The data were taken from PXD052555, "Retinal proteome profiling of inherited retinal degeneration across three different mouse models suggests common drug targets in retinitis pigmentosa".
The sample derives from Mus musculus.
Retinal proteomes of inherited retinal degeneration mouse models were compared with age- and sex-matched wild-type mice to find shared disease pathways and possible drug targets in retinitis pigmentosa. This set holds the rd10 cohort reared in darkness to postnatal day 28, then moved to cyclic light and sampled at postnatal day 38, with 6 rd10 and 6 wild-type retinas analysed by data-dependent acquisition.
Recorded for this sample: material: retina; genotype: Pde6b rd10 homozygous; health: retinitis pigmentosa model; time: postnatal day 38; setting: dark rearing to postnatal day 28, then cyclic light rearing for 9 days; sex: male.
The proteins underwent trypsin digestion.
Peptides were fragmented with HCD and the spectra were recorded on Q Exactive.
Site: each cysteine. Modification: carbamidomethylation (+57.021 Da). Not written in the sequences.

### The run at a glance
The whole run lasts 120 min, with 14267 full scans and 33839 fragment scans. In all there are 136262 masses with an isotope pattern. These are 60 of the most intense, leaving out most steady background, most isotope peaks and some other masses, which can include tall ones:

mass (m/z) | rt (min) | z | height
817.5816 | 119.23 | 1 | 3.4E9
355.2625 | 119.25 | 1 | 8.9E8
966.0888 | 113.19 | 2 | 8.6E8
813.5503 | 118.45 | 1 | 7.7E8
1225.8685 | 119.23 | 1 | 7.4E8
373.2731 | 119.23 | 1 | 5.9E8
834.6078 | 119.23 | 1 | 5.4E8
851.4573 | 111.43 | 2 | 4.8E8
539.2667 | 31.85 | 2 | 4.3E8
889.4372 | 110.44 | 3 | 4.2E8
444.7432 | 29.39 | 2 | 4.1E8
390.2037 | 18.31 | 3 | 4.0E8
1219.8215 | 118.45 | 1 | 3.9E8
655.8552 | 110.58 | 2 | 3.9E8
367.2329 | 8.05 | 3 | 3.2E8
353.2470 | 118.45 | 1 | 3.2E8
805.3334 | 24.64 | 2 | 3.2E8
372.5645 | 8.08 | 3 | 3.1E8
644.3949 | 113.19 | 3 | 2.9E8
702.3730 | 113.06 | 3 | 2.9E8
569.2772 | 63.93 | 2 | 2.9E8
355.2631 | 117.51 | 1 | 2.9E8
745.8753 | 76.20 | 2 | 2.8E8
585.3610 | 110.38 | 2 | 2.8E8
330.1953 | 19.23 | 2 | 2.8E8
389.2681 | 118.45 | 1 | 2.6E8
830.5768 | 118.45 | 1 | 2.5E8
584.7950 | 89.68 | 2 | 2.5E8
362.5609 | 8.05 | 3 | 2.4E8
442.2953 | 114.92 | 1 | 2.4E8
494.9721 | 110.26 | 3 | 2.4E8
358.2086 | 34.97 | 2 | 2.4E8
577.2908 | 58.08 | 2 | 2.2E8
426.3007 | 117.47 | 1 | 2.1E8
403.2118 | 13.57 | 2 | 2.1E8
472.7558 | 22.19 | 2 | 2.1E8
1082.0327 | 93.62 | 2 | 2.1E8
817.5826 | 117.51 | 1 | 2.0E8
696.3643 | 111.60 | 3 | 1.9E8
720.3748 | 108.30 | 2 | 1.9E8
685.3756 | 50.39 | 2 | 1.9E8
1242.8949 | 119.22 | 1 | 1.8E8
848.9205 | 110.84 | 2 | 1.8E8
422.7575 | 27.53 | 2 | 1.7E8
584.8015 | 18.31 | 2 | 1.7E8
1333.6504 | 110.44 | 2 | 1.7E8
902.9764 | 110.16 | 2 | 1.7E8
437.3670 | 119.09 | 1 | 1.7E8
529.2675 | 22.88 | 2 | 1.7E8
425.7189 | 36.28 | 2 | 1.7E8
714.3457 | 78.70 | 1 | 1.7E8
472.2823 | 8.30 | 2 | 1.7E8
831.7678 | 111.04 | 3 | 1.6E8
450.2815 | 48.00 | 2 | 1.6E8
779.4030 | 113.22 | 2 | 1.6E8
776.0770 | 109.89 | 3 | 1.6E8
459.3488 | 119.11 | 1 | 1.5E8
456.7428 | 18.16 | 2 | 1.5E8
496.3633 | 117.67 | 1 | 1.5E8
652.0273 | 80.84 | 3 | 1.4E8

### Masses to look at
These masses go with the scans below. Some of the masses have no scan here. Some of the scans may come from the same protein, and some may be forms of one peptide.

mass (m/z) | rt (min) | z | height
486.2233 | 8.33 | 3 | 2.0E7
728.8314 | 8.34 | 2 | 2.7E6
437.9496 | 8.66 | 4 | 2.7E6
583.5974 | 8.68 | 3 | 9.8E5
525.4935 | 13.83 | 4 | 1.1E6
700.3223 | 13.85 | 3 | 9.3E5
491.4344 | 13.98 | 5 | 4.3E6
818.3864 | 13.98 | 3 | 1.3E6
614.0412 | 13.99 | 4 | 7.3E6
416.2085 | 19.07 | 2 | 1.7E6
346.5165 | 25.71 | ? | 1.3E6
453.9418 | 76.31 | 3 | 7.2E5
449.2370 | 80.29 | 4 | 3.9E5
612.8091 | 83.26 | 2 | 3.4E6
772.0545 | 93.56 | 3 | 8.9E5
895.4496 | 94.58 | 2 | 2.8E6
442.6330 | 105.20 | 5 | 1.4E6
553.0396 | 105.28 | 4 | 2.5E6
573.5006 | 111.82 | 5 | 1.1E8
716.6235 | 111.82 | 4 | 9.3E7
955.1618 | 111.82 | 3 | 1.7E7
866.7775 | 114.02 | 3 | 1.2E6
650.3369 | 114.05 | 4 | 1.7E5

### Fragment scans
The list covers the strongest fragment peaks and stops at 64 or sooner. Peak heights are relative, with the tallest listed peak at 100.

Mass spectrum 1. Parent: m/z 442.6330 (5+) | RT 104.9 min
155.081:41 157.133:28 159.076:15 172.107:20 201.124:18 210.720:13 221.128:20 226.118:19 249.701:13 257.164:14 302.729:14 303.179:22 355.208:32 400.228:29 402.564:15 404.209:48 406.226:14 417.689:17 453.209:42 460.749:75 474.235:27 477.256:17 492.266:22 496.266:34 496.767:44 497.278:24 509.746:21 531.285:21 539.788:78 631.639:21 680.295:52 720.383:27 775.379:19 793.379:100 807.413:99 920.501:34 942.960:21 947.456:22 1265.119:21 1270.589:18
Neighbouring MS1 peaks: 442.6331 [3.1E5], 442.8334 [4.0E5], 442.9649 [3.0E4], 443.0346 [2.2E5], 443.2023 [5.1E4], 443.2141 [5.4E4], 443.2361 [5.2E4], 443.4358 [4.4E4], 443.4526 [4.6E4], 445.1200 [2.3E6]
Proposed sequence: AAGHLDDLPGALSALSDLHAHK
P(correct): 99%
From: Hemoglobin subunit alpha (Hba, P01942) (or a close relative)
Fragment matches:
| m/z | ion |
|---|---|
| 155.081 | PG internal |
| 159.076 | SA internal |
| 172.107 | a3 |
| 201.124 | LS internal |
| 226.118 | PGA internal |
| 303.179 | y5++ |
| 355.208 | y3 |
| 404.209 | y7++ |
| 453.209 | SDLH internal |
| 460.749 | y8++ |
| 474.235 | b10++ |
| 492.266 | y4 |
| 496.266 | y9++ |
| 509.746 | b11++ |
| 539.788 | y10++ |
| 680.295 | b7 |
| 720.383 | y6 |
| 775.379 | b8-H2O |
| 793.379 | b8 |
| 807.413 | y7 |
| 920.501 | y8 |
| 947.456 | b10 |

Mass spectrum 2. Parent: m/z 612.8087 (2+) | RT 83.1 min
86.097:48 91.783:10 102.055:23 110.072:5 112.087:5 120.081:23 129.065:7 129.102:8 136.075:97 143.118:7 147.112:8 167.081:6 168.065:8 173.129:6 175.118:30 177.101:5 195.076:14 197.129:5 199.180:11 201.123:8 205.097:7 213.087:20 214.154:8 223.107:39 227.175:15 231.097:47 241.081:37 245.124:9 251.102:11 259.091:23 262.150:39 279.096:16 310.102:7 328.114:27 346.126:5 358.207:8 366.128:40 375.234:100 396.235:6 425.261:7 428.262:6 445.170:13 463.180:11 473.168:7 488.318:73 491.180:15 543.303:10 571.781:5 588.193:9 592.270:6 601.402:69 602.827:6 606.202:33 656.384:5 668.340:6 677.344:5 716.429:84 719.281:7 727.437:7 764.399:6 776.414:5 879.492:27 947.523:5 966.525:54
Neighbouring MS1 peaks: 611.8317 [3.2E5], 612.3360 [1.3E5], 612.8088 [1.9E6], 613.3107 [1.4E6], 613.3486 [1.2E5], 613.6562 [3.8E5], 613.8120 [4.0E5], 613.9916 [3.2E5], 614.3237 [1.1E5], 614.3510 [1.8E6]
Proposed sequence: EESYDLILSR
P(correct): 99%
From: Glutathione S-transferase A4 (Gsta4, P24472)
Fragment matches:
| m/z | ion |
|---|---|
| 86.097 | imm. L/I |
| 102.055 | a1 |
| 112.087 | imm. R-NH3 |
| 136.075 | imm. Y |
| 173.129 | LS-CO internal |
| 175.118 | y1 |
| 199.180 | LI-CO internal |
| 201.123 | LS internal |
| 223.107 | SY-CO internal |
| 227.175 | LI internal |
| 231.097 | a2 |
| 241.081 | b2-H2O |
| 245.124 | y2-NH3 |
| 251.102 | SY internal |
| 259.091 | b2 |
| 262.150 | y2 |
| 279.096 | YD internal |
| 328.114 | b3-H2O |
| 346.126 | b3 |
| 358.207 | y3-NH3 |
| 366.128 | SYD internal |
| 375.234 | y3 |
| 488.318 | y4 |
| 491.180 | b4-H2O |
| 601.402 | y5 |
| 606.202 | b5-H2O |
| 716.429 | y6 |
| 719.281 | b6-H2O |
| 879.492 | y7 |
| 966.525 | y8 |
Probable co-eluting peptide: RAPAFLSAEEVQDHLR (3+), giving b4 396.235, y3 425.261, b5 543.303, b6 656.384

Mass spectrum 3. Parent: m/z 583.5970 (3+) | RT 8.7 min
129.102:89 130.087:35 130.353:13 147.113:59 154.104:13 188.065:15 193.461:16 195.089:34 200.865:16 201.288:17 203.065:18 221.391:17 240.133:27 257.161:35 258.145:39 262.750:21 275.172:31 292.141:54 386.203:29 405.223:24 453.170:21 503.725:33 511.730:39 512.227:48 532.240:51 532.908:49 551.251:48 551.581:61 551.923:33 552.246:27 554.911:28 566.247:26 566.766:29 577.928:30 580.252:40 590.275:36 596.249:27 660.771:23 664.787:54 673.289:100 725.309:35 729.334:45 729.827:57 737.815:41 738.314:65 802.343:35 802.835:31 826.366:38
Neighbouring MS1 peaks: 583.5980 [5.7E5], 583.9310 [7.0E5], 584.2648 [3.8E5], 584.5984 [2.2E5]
Proposed sequence: PGHLARDCDHADEQK
P(correct): 99%
From: Isoform 2 of CCHC-type zinc finger nucleic acid binding protein (Cnbp, P53996-2) (or a close relative)
Fragment matches:
| m/z | ion |
|---|---|
| 129.102 | y1-H2O |
| 130.087 | y1-NH3 |
| 147.113 | y1 |
| 257.161 | y2-H2O |
| 258.145 | y2-NH3 |
| 275.172 | y2 |
| 292.141 | b3 |
| 386.203 | y3-H2O |
| 405.223 | b4 |
| 453.170 | HADE internal |
| 511.730 | b9++ |
| 512.227 | b9++ 13C |
| 532.240 | y13+++ |
| 577.928 | prec-NH3+++ |
| 580.252 | b10++ |
| 590.275 | y5 |
| 664.787 | b12-NH3++ |
| 673.289 | b12++ |
| 729.334 | y12++ |
| 737.815 | b13++ |
| 738.314 | b13++ 13C |
| 826.366 | y14++ |

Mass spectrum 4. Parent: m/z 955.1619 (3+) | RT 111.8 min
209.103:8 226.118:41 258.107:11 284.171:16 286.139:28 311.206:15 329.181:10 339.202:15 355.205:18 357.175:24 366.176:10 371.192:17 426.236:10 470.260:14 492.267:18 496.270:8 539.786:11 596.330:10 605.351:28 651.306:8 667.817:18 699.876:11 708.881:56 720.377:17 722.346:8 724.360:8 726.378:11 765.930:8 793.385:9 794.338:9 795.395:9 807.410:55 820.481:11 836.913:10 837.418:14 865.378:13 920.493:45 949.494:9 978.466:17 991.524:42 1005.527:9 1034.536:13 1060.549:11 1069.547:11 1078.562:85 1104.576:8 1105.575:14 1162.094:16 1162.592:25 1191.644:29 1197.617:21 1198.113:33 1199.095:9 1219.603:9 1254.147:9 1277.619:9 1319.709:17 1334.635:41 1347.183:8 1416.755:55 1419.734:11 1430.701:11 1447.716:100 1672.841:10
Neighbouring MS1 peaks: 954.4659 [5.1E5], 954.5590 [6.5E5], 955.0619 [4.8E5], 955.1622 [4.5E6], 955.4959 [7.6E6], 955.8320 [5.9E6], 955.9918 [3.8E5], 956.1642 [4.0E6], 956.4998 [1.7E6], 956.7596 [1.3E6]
Against scan 1, this peptide measures about 654.34 Da heavier. The peaks in common include scan 1's y3, y4, y6, y7, y8, y9++ and y10++. Moved by the same mass, divided by the ion's charge: scan 1's b7 to 1334.635 (b14 here), b8 to 1447.716 (b15 here), b11++ to 836.913 (b18++ here).
Proposed sequence: VADALANAAGHLDDLPGALSALSDLHAHK
P(correct): 99%
From: a variant or close relative of Hemoglobin subunit alpha (Hba, P01942)
Fragment matches:
| m/z | ion |
|---|---|
| 209.103 | HA internal |
| 226.118 | PGA internal |
| 258.107 | ADA internal |
| 284.171 | y2 |
| 286.139 | b3 |
| 329.181 | a4 |
| 339.202 | LPGA internal |
| 355.205 | y3 |
| 357.175 | b4 |
| 366.176 | HLD internal |
| 371.192 | ADAL internal |
| 426.236 | PGALS internal |
| 470.260 | b5 |
| 492.267 | y4 |
| 496.270 | y9++ |
| 539.786 | y10++ |
| 596.330 | y11++ |
| 605.351 | y5 |
| 667.817 | b14++ |
| 699.876 | y14-H2O++ |
| 708.881 | y14++ |
| 720.377 | y6 |
| 724.360 | b15++ |
| 726.378 | b8 |
| 807.410 | y7 |
| 836.913 | b18++ |
| 837.418 | b10-NH3 |
| 920.493 | y8 |
| 949.494 | prec-NH3+++ |
| 991.524 | y9 |
| 1005.527 | y19++ |
| 1060.549 | y10-H2O |
| 1069.547 | y21++ |
| 1078.562 | y10 |
| 1104.576 | b12 |
| 1162.094 | y23++ |
| 1162.592 | y23++ 13C |
| 1191.644 | y11 |
| 1197.617 | y24++ |
| 1198.113 | y24++ 13C |
| 1219.603 | b13 |
| 1254.147 | y25++ |
| 1319.709 | y13 |
| 1334.635 | b14 |
| 1347.183 | y27++ |
| 1416.755 | y14 |
| 1430.701 | b15-NH3 |
| 1447.716 | b15 |
| 1672.841 | b18 |

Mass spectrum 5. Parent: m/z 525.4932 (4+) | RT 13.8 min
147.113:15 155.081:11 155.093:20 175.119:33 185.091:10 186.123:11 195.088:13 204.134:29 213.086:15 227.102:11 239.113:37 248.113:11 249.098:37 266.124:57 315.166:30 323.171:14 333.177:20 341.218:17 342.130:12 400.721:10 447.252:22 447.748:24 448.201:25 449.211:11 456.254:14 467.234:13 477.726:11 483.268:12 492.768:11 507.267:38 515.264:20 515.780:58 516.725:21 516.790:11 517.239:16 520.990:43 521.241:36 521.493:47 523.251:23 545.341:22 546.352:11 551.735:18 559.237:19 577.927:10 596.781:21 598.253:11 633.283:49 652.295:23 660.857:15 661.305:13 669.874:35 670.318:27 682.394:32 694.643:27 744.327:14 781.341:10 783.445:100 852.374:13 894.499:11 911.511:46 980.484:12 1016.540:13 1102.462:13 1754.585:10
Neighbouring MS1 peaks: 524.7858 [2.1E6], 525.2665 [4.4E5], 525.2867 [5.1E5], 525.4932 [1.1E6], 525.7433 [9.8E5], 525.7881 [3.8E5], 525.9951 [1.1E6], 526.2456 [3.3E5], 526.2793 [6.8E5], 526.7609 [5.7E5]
Proposed sequence: QGKPEEEAKPDEQGQDEGK
P(correct): 90%
From: Transcription elongation factor A protein-like 3 (Tceal3, Q8R0A5)
Fragment matches:
| m/z | ion |
|---|---|
| 147.113 | y1 |
| 186.123 | y2-H2O |
| 204.134 | y2 |
| 315.166 | y3-H2O |
| 333.177 | y3 |
| 342.130 | PDE internal |
| 448.201 | y4 |
| 520.990 | prec-H2O++++ |
| 521.241 | prec-NH3++++ |
| 521.493 | prec-NH3++++ 13C |
| 523.251 | b5-NH3 |
| 551.735 | y10++ |
| 559.237 | y5-NH3 |
| 596.781 | b11-NH3++ |
| 633.283 | y6 |
| 652.295 | b6-NH3 |
| 661.305 | b12-NH3++ |
| 781.341 | b7-NH3 |
| 852.374 | b8-NH3 |
| 1102.462 | y10 |

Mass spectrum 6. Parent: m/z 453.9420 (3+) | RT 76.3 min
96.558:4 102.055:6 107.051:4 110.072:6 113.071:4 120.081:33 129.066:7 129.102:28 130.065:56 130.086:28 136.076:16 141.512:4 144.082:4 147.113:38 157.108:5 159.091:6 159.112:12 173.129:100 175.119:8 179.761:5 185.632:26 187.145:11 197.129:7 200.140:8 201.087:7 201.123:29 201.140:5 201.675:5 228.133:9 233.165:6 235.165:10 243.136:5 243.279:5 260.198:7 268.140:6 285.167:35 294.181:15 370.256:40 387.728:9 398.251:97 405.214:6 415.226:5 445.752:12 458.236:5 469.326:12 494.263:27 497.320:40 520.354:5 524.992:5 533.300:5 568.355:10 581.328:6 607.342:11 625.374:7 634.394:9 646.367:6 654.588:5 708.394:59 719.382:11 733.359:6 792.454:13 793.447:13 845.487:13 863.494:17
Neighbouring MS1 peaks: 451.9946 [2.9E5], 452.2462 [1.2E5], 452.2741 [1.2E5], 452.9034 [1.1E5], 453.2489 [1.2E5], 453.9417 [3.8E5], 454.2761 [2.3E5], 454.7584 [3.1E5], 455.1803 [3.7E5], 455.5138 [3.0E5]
Proposed sequence: RQIVAGTNLFIK
P(correct): 99%
From: Cystatin-B (Cstb, Q62426)
Fragment matches:
| m/z | ion |
|---|---|
| 120.081 | imm. F |
| 129.102 | y1-H2O |
| 130.086 | y1-NH3 |
| 147.113 | y1 |
| 228.133 | VAG internal |
| 260.198 | y2 |
| 268.140 | b2-NH3 |
| 285.167 | b2 |
| 370.256 | a3 |
| 387.728 | y7-H2O++ |
| 398.251 | b3 |
| 469.326 | a4 |
| 497.320 | b4 |
| 520.354 | y4 |
| 568.355 | b5 |
| 625.374 | b6 |
| 634.394 | y5 |
| 792.454 | y7 |
| 845.487 | y8-H2O |
| 863.494 | y8 |

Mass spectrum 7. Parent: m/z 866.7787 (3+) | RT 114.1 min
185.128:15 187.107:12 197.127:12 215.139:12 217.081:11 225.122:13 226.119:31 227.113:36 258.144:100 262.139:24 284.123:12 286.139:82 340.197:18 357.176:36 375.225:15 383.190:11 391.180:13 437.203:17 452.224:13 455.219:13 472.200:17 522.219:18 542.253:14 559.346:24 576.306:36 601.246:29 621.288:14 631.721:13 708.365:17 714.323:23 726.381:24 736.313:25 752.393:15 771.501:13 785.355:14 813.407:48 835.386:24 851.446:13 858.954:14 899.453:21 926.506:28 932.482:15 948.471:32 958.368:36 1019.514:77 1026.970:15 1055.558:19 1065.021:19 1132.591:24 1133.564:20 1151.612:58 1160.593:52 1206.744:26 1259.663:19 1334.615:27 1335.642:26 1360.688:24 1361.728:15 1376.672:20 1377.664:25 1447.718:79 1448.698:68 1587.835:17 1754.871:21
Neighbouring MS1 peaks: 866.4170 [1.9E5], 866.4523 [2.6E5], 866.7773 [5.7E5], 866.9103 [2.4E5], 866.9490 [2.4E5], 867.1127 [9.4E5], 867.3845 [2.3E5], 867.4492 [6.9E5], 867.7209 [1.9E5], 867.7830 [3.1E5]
Relative to scan 4, the neutral mass is about 265.15 Da lighter. Recurring here: that scan's b3, b4, b8, b14 and b15. Shifted by that mass: that scan's y4 to 227.113 (y2 here), y5 to 340.197 (y3 here), y6 to 455.219 (y4 here), y7 to 542.253 (y5 here), y10 to 813.407 (y8 here).
Proposed sequence: VADALANAAGHLDDLPGALSALSDLHA
P(correct): 90%
From: a variant or close relative of Hemoglobin subunit alpha (Hba, P01942)
Fragment matches:
| m/z | ion |
|---|---|
| 226.119 | PGA internal |
| 227.113 | y2 |
| 258.144 | a3 |
| 286.139 | b3 |
| 340.197 | y3 |
| 357.176 | b4 |
| 383.190 | DLPG internal |
| 455.219 | y4 |
| 542.253 | y5 |
| 576.306 | y12++ |
| 708.365 | b8-H2O |
| 726.381 | b8 |
| 813.407 | y8 |
| 926.506 | y9 |
| 1065.021 | y22++ |
| 1151.612 | y12 |
| 1334.615 | b14 |
| 1361.728 | y14-H2O |
| 1447.718 | b15 |

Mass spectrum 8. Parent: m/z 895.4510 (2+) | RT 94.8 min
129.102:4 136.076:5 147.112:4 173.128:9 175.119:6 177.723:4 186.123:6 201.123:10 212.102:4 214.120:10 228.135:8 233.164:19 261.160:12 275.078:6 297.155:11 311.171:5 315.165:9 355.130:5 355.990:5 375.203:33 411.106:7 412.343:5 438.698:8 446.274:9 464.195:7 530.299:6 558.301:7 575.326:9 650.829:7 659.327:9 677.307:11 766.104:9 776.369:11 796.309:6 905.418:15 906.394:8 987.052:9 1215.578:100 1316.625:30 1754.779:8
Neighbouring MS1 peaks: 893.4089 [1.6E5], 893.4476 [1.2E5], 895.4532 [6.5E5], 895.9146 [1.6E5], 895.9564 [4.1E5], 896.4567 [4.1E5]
Proposed sequence: FLNVTPNVEVNVECR
P(correct): 99%
From: Sodium/potassium-transporting ATPase subunit beta-2 (Atp1b2, P14231)
Fragment matches:
| m/z | ion |
|---|---|
| 173.128 | VT-CO internal |
| 175.119 | y1 |
| 186.123 | NV-CO internal |
| 201.123 | VT internal |
| 212.102 | PN internal |
| 214.120 | NV internal |
| 228.135 | LN internal |
| 233.164 | a2 |
| 261.160 | b2 |
| 297.155 | NVT-H2O internal |
| 311.171 | PNV internal |
| 315.165 | NVT internal |
| 375.203 | b3 |
| 464.195 | y3 |
| 558.301 | b5-NH3 |
| 575.326 | b5 |
| 677.307 | y5 |
| 776.369 | y6 |
| 905.418 | y7 |
| 1215.578 | y10 |
| 1316.625 | y11 |

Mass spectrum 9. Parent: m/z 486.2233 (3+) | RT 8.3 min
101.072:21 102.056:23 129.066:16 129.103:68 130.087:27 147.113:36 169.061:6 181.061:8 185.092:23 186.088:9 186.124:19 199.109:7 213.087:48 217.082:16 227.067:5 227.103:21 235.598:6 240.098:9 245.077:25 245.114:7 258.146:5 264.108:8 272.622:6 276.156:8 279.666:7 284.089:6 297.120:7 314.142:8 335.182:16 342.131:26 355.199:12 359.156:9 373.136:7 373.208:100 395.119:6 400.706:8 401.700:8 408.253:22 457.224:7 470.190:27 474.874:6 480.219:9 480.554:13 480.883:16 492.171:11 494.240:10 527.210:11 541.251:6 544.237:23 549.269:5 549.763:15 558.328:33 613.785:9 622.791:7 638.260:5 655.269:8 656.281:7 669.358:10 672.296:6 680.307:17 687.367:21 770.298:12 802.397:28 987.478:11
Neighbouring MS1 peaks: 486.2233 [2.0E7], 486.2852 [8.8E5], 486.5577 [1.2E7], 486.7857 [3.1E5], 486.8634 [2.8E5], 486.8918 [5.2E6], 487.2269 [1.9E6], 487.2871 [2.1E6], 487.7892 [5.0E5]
Proposed sequence: PDEQGQDEGKPEK
P(correct): 99%
From: Transcription elongation factor A protein-like 3 (Tceal3, Q8R0A5)
Fragment matches:
| m/z | ion |
|---|---|
| 101.072 | imm. Q |
| 102.056 | imm. E |
| 129.103 | y1-H2O |
| 130.087 | y1-NH3 |
| 147.113 | y1 |
| 185.092 | a2 |
| 186.088 | QG internal |
| 186.124 | GK internal |
| 199.109 | PE-CO internal |
| 213.087 | b2 |
| 217.082 | DE-CO internal |
| 227.067 | DE-H2O internal |
| 227.103 | PE internal |
| 245.077 | DE internal |
| 258.146 | y2-H2O |
| 276.156 | y2 |
| 279.666 | y5++ |
| 335.182 | y6-H2O++ |
| 342.131 | b3 |
| 355.199 | y3-H2O |
| 373.136 | DEQ internal |
| 373.208 | y3 |
| 401.700 | y7++ |
| 457.224 | y8-NH3++ |
| 470.190 | b4 |
| 480.219 | prec-H2O+++ |
| 480.554 | prec-NH3+++ |
| 494.240 | y9++ |
| 527.210 | b5 |
| 549.269 | y10-H2O++ |
| 549.763 | y10-NH3++ |
| 558.328 | y5 |
| 613.785 | y11-H2O++ |
| 622.791 | y11++ |
| 655.269 | b6 |
| 669.358 | y6-H2O |
| 680.307 | y12++ |
| 687.367 | y6 |
| 770.298 | b7 |
| 802.397 | y7 |
| 987.478 | y9 |

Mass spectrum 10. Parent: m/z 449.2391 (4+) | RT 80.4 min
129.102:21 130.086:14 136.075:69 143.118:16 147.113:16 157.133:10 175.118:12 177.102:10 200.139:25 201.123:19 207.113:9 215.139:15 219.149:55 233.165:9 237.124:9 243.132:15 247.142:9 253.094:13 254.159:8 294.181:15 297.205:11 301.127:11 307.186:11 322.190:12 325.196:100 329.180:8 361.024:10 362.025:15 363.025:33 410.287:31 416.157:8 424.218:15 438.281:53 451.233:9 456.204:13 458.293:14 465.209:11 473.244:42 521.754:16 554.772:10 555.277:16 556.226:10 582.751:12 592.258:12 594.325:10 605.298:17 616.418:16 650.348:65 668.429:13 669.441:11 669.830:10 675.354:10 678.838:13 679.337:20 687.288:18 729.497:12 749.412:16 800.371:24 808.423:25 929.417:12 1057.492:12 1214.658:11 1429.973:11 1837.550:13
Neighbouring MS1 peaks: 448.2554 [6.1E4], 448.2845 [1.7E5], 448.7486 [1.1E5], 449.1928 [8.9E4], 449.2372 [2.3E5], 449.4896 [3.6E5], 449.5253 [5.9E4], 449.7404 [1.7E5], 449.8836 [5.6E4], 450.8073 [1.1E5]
Proposed sequence: RPAIFTYHDVGLNYK
P(correct): 99%
From: Protein NDRG2 (Ndrg2, Q9QYG0)
Fragment matches:
| m/z | ion |
|---|---|
| 129.102 | y1-H2O |
| 130.086 | y1-NH3 |
| 136.075 | imm. Y |
| 147.113 | y1 |
| 254.159 | b2 |
| 297.205 | a3 |
| 307.186 | b3-H2O |
| 325.196 | b3 |
| 410.287 | a4 |
| 416.157 | YHD internal |
| 424.218 | y3 |
| 438.281 | b4 |
| 473.244 | y8++ |
| 554.772 | y9++ |
| 594.325 | y5 |
| 605.298 | y10++ |
| 669.830 | y11-H2O++ |
| 678.838 | y11++ |
| 679.337 | y11++ 13C |
| 808.423 | y7 |

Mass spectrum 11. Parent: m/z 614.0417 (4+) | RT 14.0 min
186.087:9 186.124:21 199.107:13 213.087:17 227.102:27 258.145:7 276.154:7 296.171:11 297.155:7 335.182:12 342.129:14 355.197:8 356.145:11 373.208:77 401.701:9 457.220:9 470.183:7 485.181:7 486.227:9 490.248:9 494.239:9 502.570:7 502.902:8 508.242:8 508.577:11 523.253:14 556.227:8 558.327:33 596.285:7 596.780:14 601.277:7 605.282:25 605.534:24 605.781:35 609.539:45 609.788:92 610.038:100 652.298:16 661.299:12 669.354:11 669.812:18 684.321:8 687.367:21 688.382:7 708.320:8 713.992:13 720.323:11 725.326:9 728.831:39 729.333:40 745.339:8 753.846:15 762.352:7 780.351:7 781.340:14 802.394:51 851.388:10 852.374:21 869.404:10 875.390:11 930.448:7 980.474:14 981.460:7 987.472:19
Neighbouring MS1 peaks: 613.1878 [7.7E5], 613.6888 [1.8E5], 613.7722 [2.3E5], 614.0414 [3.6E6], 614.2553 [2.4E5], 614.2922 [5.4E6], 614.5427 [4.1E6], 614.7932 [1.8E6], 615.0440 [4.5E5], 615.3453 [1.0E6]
Relative to scan 5, this peptide measures about 354.19 Da heavier. Shifted by that mass, divided by the ion's charge: scan 5's y2 to 558.327 (y5 here), y3 to 687.367 (y6 here), y4 to 802.394 (y7 here), y6 to 987.472 (y9 here), y10++ to 728.831 (y13++ here).
Proposed sequence: QGKPEEEAKPDEQGQDEGKPEK
P(correct): 99%
From: Transcription elongation factor A protein-like 3 (Tceal3, Q8R0A5)
Fragment matches:
| m/z | ion |
|---|---|
| 186.087 | b2 |
| 186.124 | GK internal |
| 199.107 | PE-CO internal |
| 213.087 | PD internal |
| 227.102 | PE internal |
| 258.145 | y2-H2O |
| 276.154 | y2 |
| 296.171 | b3-H2O |
| 297.155 | b3-NH3 |
| 335.182 | y6-H2O++ |
| 342.129 | PDE internal |
| 355.197 | y3-H2O |
| 356.145 | PEE internal |
| 373.208 | y3 |
| 401.701 | y7++ |
| 457.220 | y8-NH3++ |
| 486.227 | y13+++ |
| 490.248 | b9-H2O++ |
| 494.239 | y9++ |
| 508.577 | b14+++ |
| 523.253 | b5-NH3 |
| 556.227 | PEEEA internal |
| 558.327 | y5 |
| 596.285 | b11-H2O++ |
| 596.780 | b11-NH3++ |
| 605.282 | b11++ |
| 605.781 | b11++ 13C |
| 609.539 | prec-H2O++++ |
| 609.788 | prec-NH3++++ |
| 610.038 | prec-NH3++++ 13C |
| 652.298 | b6-NH3 |
| 661.299 | b12-NH3++ |
| 669.354 | y6-H2O |
| 669.812 | b12++ |
| 684.321 | PEEEAK internal |
| 687.367 | y6 |
| 713.992 | y19+++ |
| 720.323 | y13-NH3++ |
| 725.326 | b13-NH3++ |
| 728.831 | y13++ |
| 729.333 | y13++ 13C |
| 753.846 | b14-NH3++ |
| 762.352 | b14++ |
| 780.351 | b7-H2O |
| 781.340 | b7-NH3 |
| 802.394 | y7 |
| 851.388 | b8-H2O |
| 852.374 | b8-NH3 |
| 869.404 | b8 |
| 875.390 | b16-NH3++ |
| 930.448 | y8 |
| 980.474 | b9-NH3 |
| 987.472 | y9 |

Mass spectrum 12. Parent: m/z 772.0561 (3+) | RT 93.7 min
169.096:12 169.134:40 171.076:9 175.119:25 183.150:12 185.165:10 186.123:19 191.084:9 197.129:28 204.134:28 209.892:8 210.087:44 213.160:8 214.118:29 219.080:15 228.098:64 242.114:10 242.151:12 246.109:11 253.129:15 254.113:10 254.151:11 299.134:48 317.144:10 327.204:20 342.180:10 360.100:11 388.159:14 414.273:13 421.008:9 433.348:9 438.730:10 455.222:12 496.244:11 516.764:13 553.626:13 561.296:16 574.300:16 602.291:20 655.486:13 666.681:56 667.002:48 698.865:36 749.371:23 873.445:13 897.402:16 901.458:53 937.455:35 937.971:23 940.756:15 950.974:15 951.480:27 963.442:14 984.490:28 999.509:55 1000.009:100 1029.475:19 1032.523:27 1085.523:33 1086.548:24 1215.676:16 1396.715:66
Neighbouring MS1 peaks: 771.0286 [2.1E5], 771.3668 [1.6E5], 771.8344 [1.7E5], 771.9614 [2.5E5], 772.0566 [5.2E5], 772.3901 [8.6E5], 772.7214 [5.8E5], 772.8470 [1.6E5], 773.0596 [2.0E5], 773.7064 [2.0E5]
Proposed sequence: GSTAPVGGGSFPTITPREPWDGK
P(correct): 90%
From: Protein disulfide-isomerase A6 (Pdia6, Q922R8)
Fragment matches:
| m/z | ion |
|---|---|
| 186.123 | y2-H2O |
| 204.134 | y2 |
| 214.118 | VGG internal |
| 228.098 | b3-H2O |
| 246.109 | b3 |
| 254.151 | PVG internal |
| 299.134 | b4-H2O |
| 317.144 | b4 |
| 455.222 | PVGGGS internal |
| 602.291 | y5 |
| 698.865 | y12++ |
| 901.458 | y17++ |
| 950.974 | y18++ |
| 951.480 | y18++ 13C |
| 984.490 | y8 |
| 999.509 | y19++ |
| 1000.009 | y19++ 13C |
| 1085.523 | y9 |
| 1396.715 | y12 |

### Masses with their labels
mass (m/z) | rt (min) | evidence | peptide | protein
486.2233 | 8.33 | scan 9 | PDEQGQDEGKPEK | Tceal3
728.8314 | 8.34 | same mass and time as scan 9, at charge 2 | PDEQGQDEGKPEK | Tceal3
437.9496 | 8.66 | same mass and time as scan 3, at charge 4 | PGHLARDCDHADEQK | Cnbp (or a close relative)
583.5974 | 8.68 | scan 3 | PGHLARDCDHADEQK | Cnbp (or a close relative)
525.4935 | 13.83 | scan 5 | QGKPEEEAKPDEQGQDEGK | Tceal3
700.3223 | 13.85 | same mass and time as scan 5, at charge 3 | QGKPEEEAKPDEQGQDEGK | Tceal3
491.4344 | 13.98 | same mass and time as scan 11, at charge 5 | QGKPEEEAKPDEQGQDEGKPEK | Tceal3
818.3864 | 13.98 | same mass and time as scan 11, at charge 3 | QGKPEEEAKPDEQGQDEGKPEK | Tceal3
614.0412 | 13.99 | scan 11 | QGKPEEEAKPDEQGQDEGKPEK | Tceal3
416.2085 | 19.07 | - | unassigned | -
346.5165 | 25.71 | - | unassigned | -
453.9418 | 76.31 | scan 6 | RQIVAGTNLFIK | Cstb
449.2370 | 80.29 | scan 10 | RPAIFTYHDVGLNYK | Ndrg2
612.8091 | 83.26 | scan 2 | EESYDLILSR | Gsta4
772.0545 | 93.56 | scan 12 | GSTAPVGGGSFPTITPREPWDGK | Pdia6
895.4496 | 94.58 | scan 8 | FLNVTPNVEVNVECR | Atp1b2
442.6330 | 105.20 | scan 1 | AAGHLDDLPGALSALSDLHAHK | Hba (or a close relative)
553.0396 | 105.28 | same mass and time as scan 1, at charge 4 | AAGHLDDLPGALSALSDLHAHK | Hba (or a close relative)
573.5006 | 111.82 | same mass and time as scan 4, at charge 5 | VADALANAAGHLDDLPGALSALSDLHAHK | a variant or close relative of Hba
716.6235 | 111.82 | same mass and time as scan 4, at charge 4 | VADALANAAGHLDDLPGALSALSDLHAHK | a variant or close relative of Hba
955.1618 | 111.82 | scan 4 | VADALANAAGHLDDLPGALSALSDLHAHK | a variant or close relative of Hba
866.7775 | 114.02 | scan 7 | VADALANAAGHLDDLPGALSALSDLHA | a variant or close relative of Hba
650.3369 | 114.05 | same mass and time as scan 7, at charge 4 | VADALANAAGHLDDLPGALSALSDLHA | a variant or close relative of Hba

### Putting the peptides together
- Scans 1, 4 and 7: 3 peptides of Hemoglobin subunit alpha (Hba, P01942) or of its close relatives.
- Scans 5, 9 and 11: 3 peptides of Transcription elongation factor A protein-like 3 (Tceal3, Q8R0A5). These scans cover residues 46-67 of its 200 residues.